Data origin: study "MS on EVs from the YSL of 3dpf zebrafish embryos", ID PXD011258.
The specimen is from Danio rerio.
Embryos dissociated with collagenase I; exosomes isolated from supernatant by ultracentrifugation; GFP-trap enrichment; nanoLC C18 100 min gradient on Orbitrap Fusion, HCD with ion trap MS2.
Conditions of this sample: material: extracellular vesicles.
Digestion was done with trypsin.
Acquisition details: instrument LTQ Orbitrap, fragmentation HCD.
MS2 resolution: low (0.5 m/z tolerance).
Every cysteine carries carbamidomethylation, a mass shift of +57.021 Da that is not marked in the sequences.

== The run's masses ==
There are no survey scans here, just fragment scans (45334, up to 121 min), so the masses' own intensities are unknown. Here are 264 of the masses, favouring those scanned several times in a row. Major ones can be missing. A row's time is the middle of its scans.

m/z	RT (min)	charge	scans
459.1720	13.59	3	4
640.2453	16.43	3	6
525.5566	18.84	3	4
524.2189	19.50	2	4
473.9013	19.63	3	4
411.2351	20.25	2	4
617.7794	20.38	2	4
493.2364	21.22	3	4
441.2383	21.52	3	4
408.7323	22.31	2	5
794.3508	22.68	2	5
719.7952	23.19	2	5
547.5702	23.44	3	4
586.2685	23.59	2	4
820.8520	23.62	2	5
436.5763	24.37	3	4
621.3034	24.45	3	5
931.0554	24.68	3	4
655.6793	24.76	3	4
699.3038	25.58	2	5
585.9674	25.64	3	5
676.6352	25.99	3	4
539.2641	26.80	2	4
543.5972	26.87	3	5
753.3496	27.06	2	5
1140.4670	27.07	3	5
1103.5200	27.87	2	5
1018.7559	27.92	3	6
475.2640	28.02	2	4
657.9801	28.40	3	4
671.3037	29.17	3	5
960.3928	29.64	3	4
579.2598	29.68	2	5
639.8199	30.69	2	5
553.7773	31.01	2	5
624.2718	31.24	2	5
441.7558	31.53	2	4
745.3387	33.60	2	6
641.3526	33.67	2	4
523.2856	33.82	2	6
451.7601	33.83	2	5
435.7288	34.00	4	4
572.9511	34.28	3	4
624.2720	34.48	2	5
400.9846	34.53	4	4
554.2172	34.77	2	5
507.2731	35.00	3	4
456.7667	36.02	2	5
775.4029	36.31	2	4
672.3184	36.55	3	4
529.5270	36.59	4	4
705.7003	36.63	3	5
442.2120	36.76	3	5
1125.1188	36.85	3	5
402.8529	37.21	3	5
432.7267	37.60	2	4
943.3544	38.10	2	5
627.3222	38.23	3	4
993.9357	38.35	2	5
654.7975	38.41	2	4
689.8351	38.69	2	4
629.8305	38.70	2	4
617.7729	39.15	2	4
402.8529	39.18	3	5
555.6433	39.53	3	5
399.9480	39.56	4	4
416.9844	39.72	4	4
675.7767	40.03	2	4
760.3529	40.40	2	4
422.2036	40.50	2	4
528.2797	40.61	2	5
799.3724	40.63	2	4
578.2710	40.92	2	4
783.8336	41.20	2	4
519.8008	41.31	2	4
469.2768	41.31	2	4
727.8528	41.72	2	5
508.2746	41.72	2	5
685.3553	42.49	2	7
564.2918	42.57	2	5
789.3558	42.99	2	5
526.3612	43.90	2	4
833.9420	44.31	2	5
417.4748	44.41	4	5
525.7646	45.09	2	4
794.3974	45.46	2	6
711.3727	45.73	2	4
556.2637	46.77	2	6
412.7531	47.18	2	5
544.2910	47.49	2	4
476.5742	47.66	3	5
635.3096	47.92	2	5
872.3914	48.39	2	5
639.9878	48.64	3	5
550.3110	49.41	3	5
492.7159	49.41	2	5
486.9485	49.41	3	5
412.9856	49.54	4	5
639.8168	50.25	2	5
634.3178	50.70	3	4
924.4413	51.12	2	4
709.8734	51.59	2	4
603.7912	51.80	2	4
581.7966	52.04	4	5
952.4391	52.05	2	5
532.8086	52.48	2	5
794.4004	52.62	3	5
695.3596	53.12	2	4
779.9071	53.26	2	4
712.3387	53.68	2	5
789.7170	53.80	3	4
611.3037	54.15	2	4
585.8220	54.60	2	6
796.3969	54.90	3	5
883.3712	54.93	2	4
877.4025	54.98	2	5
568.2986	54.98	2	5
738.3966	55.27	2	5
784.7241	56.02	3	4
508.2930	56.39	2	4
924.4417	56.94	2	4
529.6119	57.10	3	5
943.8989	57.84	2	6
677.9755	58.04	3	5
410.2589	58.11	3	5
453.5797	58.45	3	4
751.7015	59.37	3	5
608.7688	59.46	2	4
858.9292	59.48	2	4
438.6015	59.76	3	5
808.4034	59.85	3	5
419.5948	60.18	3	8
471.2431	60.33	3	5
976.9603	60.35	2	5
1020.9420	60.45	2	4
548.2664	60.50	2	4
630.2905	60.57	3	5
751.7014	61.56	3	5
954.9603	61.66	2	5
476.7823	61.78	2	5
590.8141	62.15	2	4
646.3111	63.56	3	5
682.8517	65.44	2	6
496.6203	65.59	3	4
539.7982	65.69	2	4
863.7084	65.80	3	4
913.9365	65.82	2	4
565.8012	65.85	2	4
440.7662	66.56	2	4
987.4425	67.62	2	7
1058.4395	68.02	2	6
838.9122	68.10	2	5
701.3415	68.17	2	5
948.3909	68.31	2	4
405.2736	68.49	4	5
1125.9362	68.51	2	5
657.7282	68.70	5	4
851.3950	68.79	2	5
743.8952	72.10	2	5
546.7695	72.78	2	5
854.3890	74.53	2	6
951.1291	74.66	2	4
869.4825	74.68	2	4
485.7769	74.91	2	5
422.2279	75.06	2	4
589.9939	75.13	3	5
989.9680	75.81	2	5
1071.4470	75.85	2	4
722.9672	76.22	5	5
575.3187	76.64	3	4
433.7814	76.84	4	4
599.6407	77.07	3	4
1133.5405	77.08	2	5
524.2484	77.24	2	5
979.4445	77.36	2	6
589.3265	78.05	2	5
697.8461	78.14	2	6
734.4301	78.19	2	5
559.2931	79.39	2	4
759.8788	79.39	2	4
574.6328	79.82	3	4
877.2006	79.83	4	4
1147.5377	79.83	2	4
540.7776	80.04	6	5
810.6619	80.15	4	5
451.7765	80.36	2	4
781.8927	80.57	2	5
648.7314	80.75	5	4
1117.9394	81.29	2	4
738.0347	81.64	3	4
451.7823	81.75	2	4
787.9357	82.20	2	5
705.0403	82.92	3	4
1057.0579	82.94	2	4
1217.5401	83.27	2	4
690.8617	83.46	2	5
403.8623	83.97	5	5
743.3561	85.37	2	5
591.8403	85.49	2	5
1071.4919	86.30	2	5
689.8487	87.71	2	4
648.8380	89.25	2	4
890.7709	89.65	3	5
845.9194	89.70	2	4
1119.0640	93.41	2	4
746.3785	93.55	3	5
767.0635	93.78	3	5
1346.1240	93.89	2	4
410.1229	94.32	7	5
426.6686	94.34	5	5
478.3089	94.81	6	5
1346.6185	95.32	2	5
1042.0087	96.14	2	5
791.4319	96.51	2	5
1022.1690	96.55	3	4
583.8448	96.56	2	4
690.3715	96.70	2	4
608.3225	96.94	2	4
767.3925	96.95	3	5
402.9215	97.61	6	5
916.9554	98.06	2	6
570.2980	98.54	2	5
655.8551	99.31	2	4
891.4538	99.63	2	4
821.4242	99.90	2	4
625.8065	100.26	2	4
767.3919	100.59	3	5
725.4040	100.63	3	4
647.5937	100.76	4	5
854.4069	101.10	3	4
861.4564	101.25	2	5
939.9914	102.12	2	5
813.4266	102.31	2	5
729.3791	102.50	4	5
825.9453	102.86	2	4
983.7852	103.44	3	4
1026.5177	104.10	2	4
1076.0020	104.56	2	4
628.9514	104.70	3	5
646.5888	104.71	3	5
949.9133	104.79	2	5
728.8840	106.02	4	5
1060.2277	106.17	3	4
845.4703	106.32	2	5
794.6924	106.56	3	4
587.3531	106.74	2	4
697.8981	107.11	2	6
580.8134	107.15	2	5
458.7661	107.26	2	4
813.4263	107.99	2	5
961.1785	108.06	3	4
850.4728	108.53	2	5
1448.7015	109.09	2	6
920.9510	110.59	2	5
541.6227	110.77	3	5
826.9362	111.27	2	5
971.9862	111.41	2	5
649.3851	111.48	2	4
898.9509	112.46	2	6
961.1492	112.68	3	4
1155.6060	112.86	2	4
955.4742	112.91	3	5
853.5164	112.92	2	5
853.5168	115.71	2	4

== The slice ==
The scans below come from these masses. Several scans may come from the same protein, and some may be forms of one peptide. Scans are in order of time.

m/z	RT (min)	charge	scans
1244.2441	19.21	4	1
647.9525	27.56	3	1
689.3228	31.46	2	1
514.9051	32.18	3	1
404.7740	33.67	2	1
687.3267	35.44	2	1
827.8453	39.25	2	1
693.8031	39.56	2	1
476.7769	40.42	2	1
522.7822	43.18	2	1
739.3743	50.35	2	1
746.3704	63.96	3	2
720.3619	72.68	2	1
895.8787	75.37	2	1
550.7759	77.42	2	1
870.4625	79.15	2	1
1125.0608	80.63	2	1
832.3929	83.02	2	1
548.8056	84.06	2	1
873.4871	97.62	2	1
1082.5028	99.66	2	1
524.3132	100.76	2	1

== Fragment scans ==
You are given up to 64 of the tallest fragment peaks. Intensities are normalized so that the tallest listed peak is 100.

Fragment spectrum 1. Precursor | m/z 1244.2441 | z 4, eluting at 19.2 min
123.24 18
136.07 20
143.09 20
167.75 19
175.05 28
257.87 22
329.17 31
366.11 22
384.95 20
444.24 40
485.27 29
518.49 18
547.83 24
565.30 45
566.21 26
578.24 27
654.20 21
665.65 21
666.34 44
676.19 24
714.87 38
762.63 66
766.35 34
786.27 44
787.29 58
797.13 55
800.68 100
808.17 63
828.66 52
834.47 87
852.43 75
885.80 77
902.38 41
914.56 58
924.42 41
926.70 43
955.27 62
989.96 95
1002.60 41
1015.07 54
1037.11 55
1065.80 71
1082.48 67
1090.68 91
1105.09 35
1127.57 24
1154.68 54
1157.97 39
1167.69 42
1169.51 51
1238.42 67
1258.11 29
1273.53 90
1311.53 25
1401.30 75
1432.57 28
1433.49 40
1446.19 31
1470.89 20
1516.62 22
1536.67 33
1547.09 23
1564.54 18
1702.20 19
Best match: unknown

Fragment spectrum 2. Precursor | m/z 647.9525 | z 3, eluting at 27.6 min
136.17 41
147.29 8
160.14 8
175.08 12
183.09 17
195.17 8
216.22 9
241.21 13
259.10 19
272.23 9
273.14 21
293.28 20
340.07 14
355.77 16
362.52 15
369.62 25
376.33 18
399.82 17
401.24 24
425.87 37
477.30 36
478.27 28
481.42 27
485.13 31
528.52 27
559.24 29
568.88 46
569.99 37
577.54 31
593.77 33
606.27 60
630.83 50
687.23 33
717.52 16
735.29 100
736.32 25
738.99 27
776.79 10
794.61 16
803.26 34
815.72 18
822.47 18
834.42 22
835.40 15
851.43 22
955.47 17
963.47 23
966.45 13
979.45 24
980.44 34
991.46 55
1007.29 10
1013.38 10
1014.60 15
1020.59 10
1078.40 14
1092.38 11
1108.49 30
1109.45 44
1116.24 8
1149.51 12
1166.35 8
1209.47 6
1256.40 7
Best match: ADRESQYEEVEETSNR (prob. 99%)
Protein: FACT complex subunit (supt16h, A5A4L9)
Labelled peaks:
  136.17 imm(Y)
  175.08 y1
  376.33 y3
  425.87 b7++
  477.30 y4
  481.42 b8-H2O++
  559.24 b5
  606.27 y5
  687.23 b6
  735.29 y6
  736.32 y6 iso1
  834.42 y7
  963.47 y8
  979.45 b8
  1092.38 y9
  1108.49 b9

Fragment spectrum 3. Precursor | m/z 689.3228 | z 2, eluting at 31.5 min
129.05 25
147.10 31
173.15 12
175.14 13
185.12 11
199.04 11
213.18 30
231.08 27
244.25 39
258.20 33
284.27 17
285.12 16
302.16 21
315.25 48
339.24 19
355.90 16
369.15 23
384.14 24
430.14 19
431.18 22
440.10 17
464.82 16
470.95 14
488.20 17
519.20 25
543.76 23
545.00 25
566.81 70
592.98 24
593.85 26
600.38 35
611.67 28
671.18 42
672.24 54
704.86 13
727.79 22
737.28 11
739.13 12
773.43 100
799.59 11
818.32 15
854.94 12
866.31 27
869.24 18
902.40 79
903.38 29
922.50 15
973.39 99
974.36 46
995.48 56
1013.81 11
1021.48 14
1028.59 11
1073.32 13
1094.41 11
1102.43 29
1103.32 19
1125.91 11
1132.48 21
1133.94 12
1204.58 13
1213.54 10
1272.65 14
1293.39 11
Best match: SSTEAETEIDAPK (prob. 99%)
Protein: a variant or close relative of Tenascin N (tnn, F1QSR3)
Labelled peaks:
  129.05 y1-H2O
  147.10 y1 or a2
  175.14 b2
  244.25 y2
  258.20 b3-H2O
  315.25 y3
  430.14 y4
  672.24 y6
  773.43 y7
  902.40 y8
  903.38 y8 iso1
  973.39 y9
  974.36 y9 iso1
  1102.43 y10
  1103.32 y10 iso1
  1213.54 b12-H2O
  1272.65 y12-H2O

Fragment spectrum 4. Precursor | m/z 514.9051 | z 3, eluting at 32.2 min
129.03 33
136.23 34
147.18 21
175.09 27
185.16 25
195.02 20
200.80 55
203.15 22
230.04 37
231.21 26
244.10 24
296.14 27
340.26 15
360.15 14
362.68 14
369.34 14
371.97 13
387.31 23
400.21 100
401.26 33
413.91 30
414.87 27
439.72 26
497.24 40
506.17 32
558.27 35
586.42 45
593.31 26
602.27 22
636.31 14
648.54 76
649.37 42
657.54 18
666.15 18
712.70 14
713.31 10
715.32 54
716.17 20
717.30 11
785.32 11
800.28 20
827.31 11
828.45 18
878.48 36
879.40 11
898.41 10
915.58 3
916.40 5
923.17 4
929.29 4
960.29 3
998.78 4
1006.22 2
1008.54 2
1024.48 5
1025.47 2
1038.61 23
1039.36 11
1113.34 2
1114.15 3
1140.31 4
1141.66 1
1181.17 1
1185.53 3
Best match: TQQFCYEADPKR (prob. 99%)
Protein: Glycogen phosphorylase, liver form isoform X2 (pygl, A0AC58H0W7)
Labelled peaks:
  136.23 imm(Y)
  175.09 y1
  200.80 y3++
  230.04 b2
  400.21 y3
  401.26 y3 iso1
  439.72 y7++
  497.24 y4-H2O
  586.42 y5
  593.31 y9++
  657.54 y10++
  715.32 y6
  716.17 y6 iso1
  828.45 b6
  878.48 y7
  879.40 y7 iso1
  1185.53 y9

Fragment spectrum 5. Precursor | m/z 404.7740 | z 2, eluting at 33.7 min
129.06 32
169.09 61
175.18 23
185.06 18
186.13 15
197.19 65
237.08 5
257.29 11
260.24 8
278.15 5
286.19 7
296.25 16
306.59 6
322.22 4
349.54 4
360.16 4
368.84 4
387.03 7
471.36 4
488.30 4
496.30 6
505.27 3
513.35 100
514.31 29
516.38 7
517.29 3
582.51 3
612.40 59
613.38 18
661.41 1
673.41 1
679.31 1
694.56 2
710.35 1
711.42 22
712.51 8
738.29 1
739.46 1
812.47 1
Best match: VPVRPIK (prob. 55%); or PVVRPIK (prob. 5%)
The peaks leave doubt about the order of one residue pair.
Protein: Granulin a isoform X1 (grna, A0A8M3B8B0), if the peptide is right
Labelled peaks, taking the likeliest candidate:
  129.06 y1-H2O
  169.09 a2
  197.19 b2
  257.29 y4++
  260.24 y2
  278.15 b3-H2O
  296.25 b3
  496.30 y4-NH3
  513.35 y4
  514.31 y4 iso1
  612.40 y5
  613.38 y5 iso1

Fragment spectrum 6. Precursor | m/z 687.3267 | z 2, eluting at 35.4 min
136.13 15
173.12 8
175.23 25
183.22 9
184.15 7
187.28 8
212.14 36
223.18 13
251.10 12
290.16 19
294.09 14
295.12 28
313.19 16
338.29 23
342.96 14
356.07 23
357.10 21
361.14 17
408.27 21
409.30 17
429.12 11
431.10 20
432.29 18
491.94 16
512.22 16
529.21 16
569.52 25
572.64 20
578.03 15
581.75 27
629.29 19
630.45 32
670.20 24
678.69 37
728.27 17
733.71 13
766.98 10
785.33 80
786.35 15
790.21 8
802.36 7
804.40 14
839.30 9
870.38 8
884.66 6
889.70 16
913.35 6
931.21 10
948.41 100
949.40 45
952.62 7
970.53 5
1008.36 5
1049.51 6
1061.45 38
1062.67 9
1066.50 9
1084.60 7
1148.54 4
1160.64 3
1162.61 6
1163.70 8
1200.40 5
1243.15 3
Best match: NPTLYGVSHDDR (prob. 99%)
Protein: Activating signal cointegrator 1 complex subunit 3 (snrnp200, B0S754)
Labelled peaks:
  136.13 imm(Y)
  175.23 y1
  212.14 b2
  290.16 y2
  295.12 b3-H2O
  313.19 b3
  408.27 b4-H2O
  581.75 y10++
  629.29 y5
  630.45 y11++
  678.69 precursor-H2O++
  728.27 y6
  785.33 y7
  786.35 y7 iso1
  804.40 a8
  948.41 y8
  949.40 y8 iso1
  1061.45 y9
  1066.50 b10-H2O
  1084.60 b10
  1162.61 y10

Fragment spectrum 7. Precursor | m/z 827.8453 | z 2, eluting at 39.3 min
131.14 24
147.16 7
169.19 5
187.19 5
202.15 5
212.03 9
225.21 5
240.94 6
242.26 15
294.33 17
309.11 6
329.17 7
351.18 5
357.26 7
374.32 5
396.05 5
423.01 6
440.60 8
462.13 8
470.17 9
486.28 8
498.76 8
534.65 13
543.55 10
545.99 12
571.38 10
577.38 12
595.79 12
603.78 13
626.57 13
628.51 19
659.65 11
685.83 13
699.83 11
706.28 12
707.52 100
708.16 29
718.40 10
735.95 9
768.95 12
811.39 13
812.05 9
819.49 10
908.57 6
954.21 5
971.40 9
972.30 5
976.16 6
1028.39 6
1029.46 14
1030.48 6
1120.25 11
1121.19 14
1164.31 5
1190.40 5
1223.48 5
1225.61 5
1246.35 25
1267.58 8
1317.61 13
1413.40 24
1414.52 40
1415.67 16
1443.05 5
Best match: LQPAGCGCADSEDFK (prob. 99%)
Protein: Tenascin N (tnn, F1QSR3)
Labelled peaks:
  147.16 y1
  225.21 b2-NH3
  242.26 b2
  294.33 y2
  486.28 y8++
  707.52 y13++
  811.39 y7
  971.40 y8
  972.30 y8 iso1
  1028.39 y9
  1246.35 b12
  1413.40 y13

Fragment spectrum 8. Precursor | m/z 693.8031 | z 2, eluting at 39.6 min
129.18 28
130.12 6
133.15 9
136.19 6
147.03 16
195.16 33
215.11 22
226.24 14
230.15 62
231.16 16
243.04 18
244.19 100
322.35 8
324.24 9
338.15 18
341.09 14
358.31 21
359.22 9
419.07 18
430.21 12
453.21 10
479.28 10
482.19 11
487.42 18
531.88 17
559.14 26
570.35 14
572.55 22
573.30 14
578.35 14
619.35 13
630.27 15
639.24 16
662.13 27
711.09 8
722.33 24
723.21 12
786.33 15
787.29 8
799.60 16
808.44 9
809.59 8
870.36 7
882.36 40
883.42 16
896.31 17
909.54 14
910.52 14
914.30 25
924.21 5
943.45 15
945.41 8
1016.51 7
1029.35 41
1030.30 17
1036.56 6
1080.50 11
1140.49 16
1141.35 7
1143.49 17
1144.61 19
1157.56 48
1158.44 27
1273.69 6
Relative to scan 4, this peptide measures about 156.10 Da lighter. Shared peaks include that scan's b2. Moved by the same mass: scan 4's y3 to 244.19 (y2 here), y5 to 430.21 (y4 here), y6 to 559.14 (y5 here), y7 to 722.33 (y6 here), y9 to 1029.35 (y8 here).
Best match: TQQFCYEADPK (prob. 99%)
Protein: Glycogen phosphorylase, liver form isoform X2 (pygl, A0AC58H0W7)
Labelled peaks:
  129.18 y1-H2O
  136.19 imm(Y)
  147.03 y1
  226.24 y2-H2O
  230.15 b2
  244.19 y2
  341.09 b3-NH3
  358.31 b3
  359.22 y3
  430.21 y4
  559.14 y5
  722.33 y6
  723.21 y6 iso1
  882.36 y7
  883.42 y7 iso1
  1029.35 y8
  1030.30 y8 iso1
  1140.49 y9-NH3
  1141.35 y9-NH3 iso1
  1143.49 b9
  1157.56 y9
  1158.44 y9 iso1

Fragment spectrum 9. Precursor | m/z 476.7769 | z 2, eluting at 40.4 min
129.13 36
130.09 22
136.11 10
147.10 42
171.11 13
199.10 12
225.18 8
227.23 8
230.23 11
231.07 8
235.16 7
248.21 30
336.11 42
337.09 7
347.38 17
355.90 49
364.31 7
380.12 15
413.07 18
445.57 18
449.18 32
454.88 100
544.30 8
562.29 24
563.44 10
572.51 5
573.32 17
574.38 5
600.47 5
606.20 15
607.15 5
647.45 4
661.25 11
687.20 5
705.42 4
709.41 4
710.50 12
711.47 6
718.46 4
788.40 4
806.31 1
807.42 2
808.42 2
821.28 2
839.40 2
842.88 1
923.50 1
Best match: YAGKVSVTK (prob. 60%)
Protein: Prothrombin (f2, E7FAN5), if the peptide is right
Labelled peaks:
  129.13 y1-H2O
  147.10 y1
  230.23 y2-H2O
  235.16 b2
  248.21 y2
  347.38 y3
  606.20 b6
  607.15 b6 iso1
  661.25 y6
  687.20 b7-H2O
  705.42 b7
  718.46 y7
  788.40 b8-H2O
  806.31 b8

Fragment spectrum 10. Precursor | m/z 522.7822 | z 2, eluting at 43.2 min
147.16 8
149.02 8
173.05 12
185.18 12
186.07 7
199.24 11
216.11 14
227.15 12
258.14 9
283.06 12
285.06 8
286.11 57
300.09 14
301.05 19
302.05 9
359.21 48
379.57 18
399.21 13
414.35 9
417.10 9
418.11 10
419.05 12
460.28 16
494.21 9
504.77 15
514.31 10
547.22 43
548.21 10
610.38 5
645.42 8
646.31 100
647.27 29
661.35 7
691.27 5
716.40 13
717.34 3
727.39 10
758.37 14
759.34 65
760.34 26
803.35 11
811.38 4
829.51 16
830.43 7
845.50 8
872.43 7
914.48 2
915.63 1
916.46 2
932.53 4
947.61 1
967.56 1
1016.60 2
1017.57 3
Best match: GDIIVSTPDK (prob. 99%)
Protein: Activating signal cointegrator 1 complex subunit 3 (snrnp200, B0S754)
Labelled peaks:
  147.16 y1
  173.05 b2
  258.14 a3
  286.11 b3
  359.21 y3
  399.21 b4
  460.28 y4
  494.21 y9++
  547.22 y5
  548.21 y5 iso1
  646.31 y6
  647.27 y6 iso1
  759.34 y7
  760.34 y7 iso1
  872.43 y8

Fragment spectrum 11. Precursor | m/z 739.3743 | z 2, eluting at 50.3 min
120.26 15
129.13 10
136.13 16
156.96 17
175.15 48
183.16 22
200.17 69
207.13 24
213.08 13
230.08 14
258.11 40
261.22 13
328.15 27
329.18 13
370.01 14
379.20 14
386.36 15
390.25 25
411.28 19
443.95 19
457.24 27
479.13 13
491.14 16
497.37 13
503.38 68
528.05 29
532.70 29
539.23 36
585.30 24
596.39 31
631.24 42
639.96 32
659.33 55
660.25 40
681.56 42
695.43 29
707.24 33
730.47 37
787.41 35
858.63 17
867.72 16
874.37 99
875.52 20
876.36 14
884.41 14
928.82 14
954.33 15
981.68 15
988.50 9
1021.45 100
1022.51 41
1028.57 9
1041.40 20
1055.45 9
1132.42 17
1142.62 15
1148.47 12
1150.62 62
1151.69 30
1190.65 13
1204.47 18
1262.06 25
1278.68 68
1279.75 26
Best match: AQQEFSQGVLTNR (prob. 99%)
Protein: Secretory carrier-associated membrane protein (scamp2, Q7ZV08)
Labelled peaks:
  175.15 y1
  183.16 b2-NH3
  200.17 b2
  328.15 b3
  390.25 y3
  457.24 b4
  503.38 y4
  585.30 y5-NH3
  639.96 y11++
  659.33 y6
  730.47 precursor-H2O++
  787.41 y7
  874.37 y8
  875.52 y8 iso1
  1021.45 y9
  1022.51 y9 iso1
  1150.62 y10
  1151.69 y10 iso1
  1278.68 y11
  1279.75 y11 iso1

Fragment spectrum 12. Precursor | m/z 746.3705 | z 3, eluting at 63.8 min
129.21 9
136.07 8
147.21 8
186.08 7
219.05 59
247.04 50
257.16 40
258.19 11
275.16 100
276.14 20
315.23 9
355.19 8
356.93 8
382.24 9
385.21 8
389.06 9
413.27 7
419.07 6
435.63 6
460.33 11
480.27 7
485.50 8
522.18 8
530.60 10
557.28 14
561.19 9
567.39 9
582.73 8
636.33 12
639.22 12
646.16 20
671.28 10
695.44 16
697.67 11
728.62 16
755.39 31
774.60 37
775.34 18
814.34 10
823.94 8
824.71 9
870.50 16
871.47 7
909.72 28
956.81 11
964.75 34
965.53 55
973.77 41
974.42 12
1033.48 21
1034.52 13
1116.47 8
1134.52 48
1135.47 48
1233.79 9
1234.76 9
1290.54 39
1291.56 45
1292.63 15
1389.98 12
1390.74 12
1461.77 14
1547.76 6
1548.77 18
Best match: FPDRSGDAQFWLGLYHAQK isolated at M+1 (prob. 30%)
Labelled peaks:
  129.21 y1-H2O or y2-H2O++
  136.07 imm(Y)
  147.21 y1
  257.16 y2-H2O
  275.16 y2
  561.19 b10++
  646.16 y5
  775.34 b7
  974.42 b9
  1390.74 y11
  1461.77 y12

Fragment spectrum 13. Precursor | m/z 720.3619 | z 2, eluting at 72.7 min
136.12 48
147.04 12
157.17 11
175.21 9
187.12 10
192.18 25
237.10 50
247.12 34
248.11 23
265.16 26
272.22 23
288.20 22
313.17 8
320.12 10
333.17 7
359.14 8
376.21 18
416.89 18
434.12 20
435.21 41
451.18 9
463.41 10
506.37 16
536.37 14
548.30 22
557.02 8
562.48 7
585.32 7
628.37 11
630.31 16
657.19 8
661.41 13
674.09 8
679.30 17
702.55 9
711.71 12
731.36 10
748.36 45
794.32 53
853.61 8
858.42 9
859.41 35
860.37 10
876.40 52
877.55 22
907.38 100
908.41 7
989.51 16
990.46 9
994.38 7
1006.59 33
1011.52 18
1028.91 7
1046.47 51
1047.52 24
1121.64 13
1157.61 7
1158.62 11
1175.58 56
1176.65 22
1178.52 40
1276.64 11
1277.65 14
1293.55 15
Best match: YTEGIQSLNWTK (prob. 99%)
Protein: FACT complex subunit (supt16h, A5A4L9)
Labelled peaks:
  147.04 y1
  237.10 a2
  247.12 b2-H2O
  248.11 y2
  265.16 b2
  376.21 b3-H2O
  434.12 y3
  451.18 b4
  548.30 y4
  661.41 y5
  731.36 y6-NH3
  748.36 y6
  858.42 y7-H2O
  859.41 y7-NH3
  860.37 y7-NH3 iso1
  876.40 y7
  877.55 y7 iso1
  989.51 y8
  990.46 y8 iso1
  1006.59 b9
  1046.47 y9
  1047.52 y9 iso1
  1157.61 y10-H2O
  1158.62 y10-NH3
  1175.58 y10
  1176.65 y10 iso1
  1276.64 y11
  1293.55 b11

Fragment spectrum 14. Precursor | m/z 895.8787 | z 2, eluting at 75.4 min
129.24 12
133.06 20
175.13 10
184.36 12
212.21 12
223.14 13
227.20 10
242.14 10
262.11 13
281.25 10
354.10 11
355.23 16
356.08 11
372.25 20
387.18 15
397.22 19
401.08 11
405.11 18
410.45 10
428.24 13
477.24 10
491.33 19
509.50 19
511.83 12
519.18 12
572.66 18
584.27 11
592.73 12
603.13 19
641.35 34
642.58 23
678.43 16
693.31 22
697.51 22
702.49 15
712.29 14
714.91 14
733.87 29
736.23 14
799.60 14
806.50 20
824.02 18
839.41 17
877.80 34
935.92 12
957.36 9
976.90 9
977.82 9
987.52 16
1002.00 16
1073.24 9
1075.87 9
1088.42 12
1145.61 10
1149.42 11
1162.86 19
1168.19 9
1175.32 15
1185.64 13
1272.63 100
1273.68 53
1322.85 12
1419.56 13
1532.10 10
Best match: NPCFPSDCTAPFSYK (prob. 99%)
Protein: Integrin beta (itgb1b.1, B3DIV2)
Labelled peaks:
  129.24 y1-H2O
  212.21 b2
  354.10 b3-H2O
  355.23 b3-NH3
  372.25 b3
  397.22 y3
  491.33 a4
  519.18 b4
  641.35 y5
  712.29 y6
  1088.42 y9
  1175.32 y10
  1272.63 y11
  1273.68 y11 iso1
  1419.56 y12

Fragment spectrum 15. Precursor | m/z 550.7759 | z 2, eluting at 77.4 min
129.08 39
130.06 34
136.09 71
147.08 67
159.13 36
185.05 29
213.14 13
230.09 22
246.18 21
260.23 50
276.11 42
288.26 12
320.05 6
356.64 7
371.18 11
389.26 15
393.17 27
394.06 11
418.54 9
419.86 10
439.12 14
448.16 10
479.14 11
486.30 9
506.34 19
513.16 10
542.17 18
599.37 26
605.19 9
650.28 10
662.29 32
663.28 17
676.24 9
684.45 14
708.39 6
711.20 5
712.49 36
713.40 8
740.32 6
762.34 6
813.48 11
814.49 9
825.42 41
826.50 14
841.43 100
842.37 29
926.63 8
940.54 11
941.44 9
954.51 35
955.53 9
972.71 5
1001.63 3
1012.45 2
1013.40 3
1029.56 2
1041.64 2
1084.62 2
Best match: CDYGVIFVK (prob. 99%)
Protein: Uncharacterized protein LOC571939 precursor (LRBL, A7MBZ3)
Labelled peaks:
  129.08 y1-H2O
  136.09 imm(Y)
  147.08 y1
  246.18 y2
  276.11 b2
  393.17 y3
  439.12 b3
  506.34 y4
  662.29 y6
  663.28 y6 iso1
  708.39 b6
  825.42 y7
  826.50 y7 iso1
  940.54 y8
  954.51 b8
  955.53 b8 iso1

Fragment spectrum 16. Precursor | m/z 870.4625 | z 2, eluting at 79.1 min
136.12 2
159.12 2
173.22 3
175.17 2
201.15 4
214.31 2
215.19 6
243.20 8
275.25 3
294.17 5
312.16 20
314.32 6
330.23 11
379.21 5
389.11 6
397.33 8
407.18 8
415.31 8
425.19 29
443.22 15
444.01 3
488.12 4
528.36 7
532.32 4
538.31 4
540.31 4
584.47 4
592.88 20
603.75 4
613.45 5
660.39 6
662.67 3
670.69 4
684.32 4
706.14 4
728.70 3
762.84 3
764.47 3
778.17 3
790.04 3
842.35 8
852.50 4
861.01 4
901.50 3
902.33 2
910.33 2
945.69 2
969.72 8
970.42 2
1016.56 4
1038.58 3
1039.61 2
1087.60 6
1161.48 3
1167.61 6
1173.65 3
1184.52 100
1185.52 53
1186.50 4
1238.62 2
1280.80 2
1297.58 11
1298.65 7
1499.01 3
Best match: ELSIIPADQLQQEQK (prob. 99%)
Protein: Uncharacterized protein LOC405880 (tm6sf2a, A0A8N1TQE5)
Labelled peaks:
  215.19 a2
  243.20 b2
  275.25 y2
  312.16 b3-H2O
  330.23 b3
  415.31 a4
  425.19 b4-H2O
  443.22 b4
  528.36 a5
  532.32 y4
  538.31 b5-H2O
  592.88 y10++
  660.39 y5
  901.50 y7
  902.33 y7 iso1
  1016.56 y8
  1087.60 y9
  1167.61 y10-NH3
  1184.52 y10
  1185.52 y10 iso1
  1280.80 y11-NH3
  1297.58 y11
  1298.65 y11 iso1

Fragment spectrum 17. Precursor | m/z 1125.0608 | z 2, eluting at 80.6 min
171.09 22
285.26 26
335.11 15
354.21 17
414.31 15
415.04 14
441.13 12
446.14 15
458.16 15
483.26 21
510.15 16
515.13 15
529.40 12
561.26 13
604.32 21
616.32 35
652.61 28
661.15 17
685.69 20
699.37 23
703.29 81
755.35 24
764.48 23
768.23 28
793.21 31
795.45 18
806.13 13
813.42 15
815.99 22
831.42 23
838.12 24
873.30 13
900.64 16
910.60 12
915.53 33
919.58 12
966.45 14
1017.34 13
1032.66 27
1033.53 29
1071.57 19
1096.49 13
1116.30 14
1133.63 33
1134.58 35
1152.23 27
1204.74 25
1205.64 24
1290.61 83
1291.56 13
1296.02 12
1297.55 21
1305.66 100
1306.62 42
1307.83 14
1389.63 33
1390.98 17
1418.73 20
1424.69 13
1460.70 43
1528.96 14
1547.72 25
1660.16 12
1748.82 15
Best match: GINSESDQITATTEVSGIEGIK (prob. 99%)
Protein: Tenascin N (tnn, F1QSR3)
Labelled peaks:
  171.09 b2
  285.26 b3
  354.21 b4-H2O
  446.14 y4
  483.26 b5-H2O
  616.32 y6
  703.29 b7 or y7
  813.42 b8-H2O
  831.42 b8
  1032.66 y10
  1096.49 y21++
  1116.30 precursor-H2O++
  1133.63 y11
  1204.74 y12
  1205.64 y12 iso1
  1305.66 y13
  1306.62 y13 iso1
  1418.73 y14
  1748.82 y17

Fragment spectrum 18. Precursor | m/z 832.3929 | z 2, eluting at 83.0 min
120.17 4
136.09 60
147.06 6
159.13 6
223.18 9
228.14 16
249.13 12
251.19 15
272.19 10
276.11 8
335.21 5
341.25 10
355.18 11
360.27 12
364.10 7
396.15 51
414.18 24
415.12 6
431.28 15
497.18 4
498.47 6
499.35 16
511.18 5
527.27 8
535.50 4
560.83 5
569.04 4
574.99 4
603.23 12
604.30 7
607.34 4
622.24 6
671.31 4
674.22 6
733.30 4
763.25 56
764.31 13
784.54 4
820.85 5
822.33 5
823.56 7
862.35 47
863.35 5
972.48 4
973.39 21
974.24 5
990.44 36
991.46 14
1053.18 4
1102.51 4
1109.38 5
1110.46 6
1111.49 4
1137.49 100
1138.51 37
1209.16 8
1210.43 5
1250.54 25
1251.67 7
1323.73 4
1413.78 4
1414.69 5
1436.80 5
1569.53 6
Best match: YSYIFQVCGDAGGVK (prob. 99%)
Protein: Cation-dependent mannose-6-phosphate receptor (m6pr, Q6P032)
Labelled peaks:
  120.17 imm(F)
  147.06 y1
  223.18 a2
  228.14 y2-H2O
  251.19 b2
  360.27 y4
  396.15 b3-H2O
  414.18 b3
  415.12 b3 iso1
  431.28 y5
  499.35 a4
  527.27 b4
  603.23 y7
  674.22 b5
  763.25 y8
  764.31 y8 iso1
  823.56 precursor-H2O++
  862.35 y9
  863.35 y9 iso1
  972.48 y10-H2O
  973.39 y10-NH3
  974.24 y10-NH3 iso1
  990.44 y10
  991.46 y10 iso1
  1137.49 y11
  1138.51 y11 iso1
  1250.54 y12
  1251.67 y12 iso1
  1413.78 y13

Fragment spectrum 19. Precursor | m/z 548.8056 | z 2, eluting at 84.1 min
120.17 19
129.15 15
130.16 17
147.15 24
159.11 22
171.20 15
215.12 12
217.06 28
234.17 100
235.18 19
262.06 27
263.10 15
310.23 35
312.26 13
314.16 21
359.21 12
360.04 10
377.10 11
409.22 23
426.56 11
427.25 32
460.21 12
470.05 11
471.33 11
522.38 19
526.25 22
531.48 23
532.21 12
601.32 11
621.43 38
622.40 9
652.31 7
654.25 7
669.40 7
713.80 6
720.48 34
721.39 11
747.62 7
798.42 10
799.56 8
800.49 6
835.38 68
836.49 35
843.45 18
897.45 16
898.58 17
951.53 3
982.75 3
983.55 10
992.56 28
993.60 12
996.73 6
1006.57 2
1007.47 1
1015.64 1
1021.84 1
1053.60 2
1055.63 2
Best match: NFDVVIVYK (prob. 99%)
Protein: FACT complex subunit (supt16h, A5A4L9)
Labelled peaks:
  120.17 imm(F)
  129.15 y1-H2O
  130.16 y1-NH3
  147.15 y1
  234.17 a2
  262.06 b2
  310.23 y2
  359.21 b3-H2O
  377.10 b3
  409.22 y3
  522.38 y4
  621.43 y5
  622.40 y5 iso1
  720.48 y6
  721.39 y6 iso1
  835.38 y7
  836.49 y7 iso1
  982.75 y8

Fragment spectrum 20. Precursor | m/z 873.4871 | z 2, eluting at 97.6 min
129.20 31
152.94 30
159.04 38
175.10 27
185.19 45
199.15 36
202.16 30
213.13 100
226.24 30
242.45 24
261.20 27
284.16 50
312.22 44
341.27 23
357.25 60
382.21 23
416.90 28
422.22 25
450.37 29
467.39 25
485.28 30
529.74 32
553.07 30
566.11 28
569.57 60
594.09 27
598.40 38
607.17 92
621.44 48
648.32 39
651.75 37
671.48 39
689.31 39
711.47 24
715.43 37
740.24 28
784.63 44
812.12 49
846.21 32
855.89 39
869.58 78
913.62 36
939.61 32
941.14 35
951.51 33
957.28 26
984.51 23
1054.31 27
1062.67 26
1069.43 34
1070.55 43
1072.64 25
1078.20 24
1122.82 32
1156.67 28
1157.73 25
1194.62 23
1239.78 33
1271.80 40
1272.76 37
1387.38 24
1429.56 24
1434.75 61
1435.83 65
Best match: VLVYDTADGTLIQPLK (prob. 99%)
Protein: Intraflagellar transport protein 122 homolog (ift122, Q6NYH1)
Labelled peaks:
  129.20 y1-H2O
  185.19 a2
  213.13 b2
  284.16 a3
  312.22 b3
  357.25 y3
  467.39 y4-H2O
  485.28 y4
  598.40 y5
  711.47 y6
  869.58 y8
  984.51 y9
  1156.67 y11
  1157.73 y11 iso1
  1271.80 y12
  1272.76 y12 iso1
  1434.75 y13
  1435.83 y13 iso1

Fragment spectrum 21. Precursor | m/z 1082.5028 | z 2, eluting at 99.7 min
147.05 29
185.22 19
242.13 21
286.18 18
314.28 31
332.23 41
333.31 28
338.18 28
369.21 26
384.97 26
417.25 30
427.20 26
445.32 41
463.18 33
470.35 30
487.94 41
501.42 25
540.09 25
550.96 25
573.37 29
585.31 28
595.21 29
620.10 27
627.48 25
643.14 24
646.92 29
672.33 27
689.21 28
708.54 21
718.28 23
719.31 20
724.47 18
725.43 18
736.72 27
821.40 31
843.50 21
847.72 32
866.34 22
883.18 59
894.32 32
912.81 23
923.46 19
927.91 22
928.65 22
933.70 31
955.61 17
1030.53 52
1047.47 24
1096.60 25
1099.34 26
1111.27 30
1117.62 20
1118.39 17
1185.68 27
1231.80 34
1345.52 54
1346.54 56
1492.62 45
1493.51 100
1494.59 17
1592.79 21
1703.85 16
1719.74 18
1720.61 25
Best match: SPFLQVFNNSPDESTYYR (prob. 99%)
Protein: Protein transport protein Sec23A (sec23a, Q7SZE5)
Labelled peaks:
  185.22 b2
  314.28 b3-H2O
  332.23 b3
  338.18 y2
  417.25 a4
  427.20 b4-H2O
  445.32 b4
  501.42 y3
  573.37 b5
  585.31 y4-NH3
  672.33 b6 or y5-NH3
  689.21 y5
  933.70 b8 or y7
  1030.53 y8
  1047.47 b9
  1117.62 y9 or b10-NH3
  1231.80 b11 or y10
  1345.52 y11
  1346.54 b12
  1492.62 y12
  1719.74 y14

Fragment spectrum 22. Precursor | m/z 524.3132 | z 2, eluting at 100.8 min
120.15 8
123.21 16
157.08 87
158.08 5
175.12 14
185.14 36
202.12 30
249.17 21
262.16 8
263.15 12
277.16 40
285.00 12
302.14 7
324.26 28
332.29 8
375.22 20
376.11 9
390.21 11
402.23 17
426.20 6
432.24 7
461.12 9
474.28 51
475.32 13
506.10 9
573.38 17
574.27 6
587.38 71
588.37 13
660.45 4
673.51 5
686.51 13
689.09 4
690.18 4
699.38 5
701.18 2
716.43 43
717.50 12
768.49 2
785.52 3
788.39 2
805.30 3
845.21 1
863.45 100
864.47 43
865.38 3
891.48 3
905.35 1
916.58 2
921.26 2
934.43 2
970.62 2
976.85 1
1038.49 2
Best match: AIFEIVLSR (prob. 99%)
Protein: Activating signal cointegrator 1 complex subunit 3 (snrnp200, B0S754)
Labelled peaks:
  120.15 imm(F)
  157.08 a2
  175.12 y1
  185.14 b2
  262.16 y2
  332.29 b3
  375.22 y3
  432.24 y7++
  461.12 b4
  474.28 y4
  475.32 y4 iso1
  574.27 b5
  587.38 y5
  588.37 y5 iso1
  673.51 b6
  699.38 y6-NH3
  716.43 y6
  717.50 y6 iso1
  768.49 b7-H2O
  863.45 y7
  864.47 y7 iso1

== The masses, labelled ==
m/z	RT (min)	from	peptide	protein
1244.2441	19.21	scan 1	unknown	-
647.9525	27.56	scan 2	ADRESQYEEVEETSNR	supt16h
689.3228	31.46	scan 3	SSTEAETEIDAPK	a variant or close relative of tnn
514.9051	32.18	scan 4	TQQFCYEADPKR	pygl
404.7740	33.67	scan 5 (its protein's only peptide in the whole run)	VPVRPIK (uncertain)	grna, if the peptide is right (rests on one peptide)
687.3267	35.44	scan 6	NPTLYGVSHDDR	snrnp200
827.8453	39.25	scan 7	LQPAGCGCADSEDFK	tnn
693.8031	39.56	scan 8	TQQFCYEADPK	pygl
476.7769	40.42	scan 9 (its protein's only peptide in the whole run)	YAGKVSVTK (uncertain)	Prothrombin (E7FAN5), if the peptide is right (rests on one peptide)
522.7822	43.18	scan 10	GDIIVSTPDK	snrnp200
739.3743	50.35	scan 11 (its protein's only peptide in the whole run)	AQQEFSQGVLTNR	scamp2 (rests on one peptide)
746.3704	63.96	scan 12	FPDRSGDAQFWLGLYHAQK isolated at M+1 (only a guess)	-
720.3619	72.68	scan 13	YTEGIQSLNWTK	supt16h
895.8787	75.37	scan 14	NPCFPSDCTAPFSYK	itgb1b.1
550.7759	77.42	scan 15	CDYGVIFVK	LRBL
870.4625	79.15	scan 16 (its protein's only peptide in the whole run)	ELSIIPADQLQQEQK	tm6sf2a (rests on one peptide)
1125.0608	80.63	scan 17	GINSESDQITATTEVSGIEGIK	tnn
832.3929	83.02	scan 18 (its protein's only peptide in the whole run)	YSYIFQVCGDAGGVK	m6pr (rests on one peptide)
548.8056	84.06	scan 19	NFDVVIVYK	supt16h
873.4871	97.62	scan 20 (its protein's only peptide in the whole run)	VLVYDTADGTLIQPLK	ift122 (rests on one peptide)
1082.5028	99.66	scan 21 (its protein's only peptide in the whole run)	SPFLQVFNNSPDESTYYR	sec23a (rests on one peptide)
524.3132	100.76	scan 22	AIFEIVLSR	snrnp200

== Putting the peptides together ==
- Scans 2, 13 and 19: 3 peptides of FACT complex subunit (supt16h, A5A4L9). These scans cover residues 855-863, 894-905 and 999-1014 of its 1033 residues.
- Scans 3, 7 and 17: 3 peptides of Tenascin N (tnn, F1QSR3) or of its close relatives.
- Scans 4 and 8: 2 peptides of Glycogen phosphorylase, liver form isoform X2 (pygl, A0AC58H0W7). These scans cover residues 81-92 of its 864 residues.
- Scans 6, 10 and 22: 3 peptides of Activating signal cointegrator 1 complex subunit 3 (snrnp200, B0S754). These scans cover residues 929-940, 1091-1099 and 1418-1427 of its 2134 residues.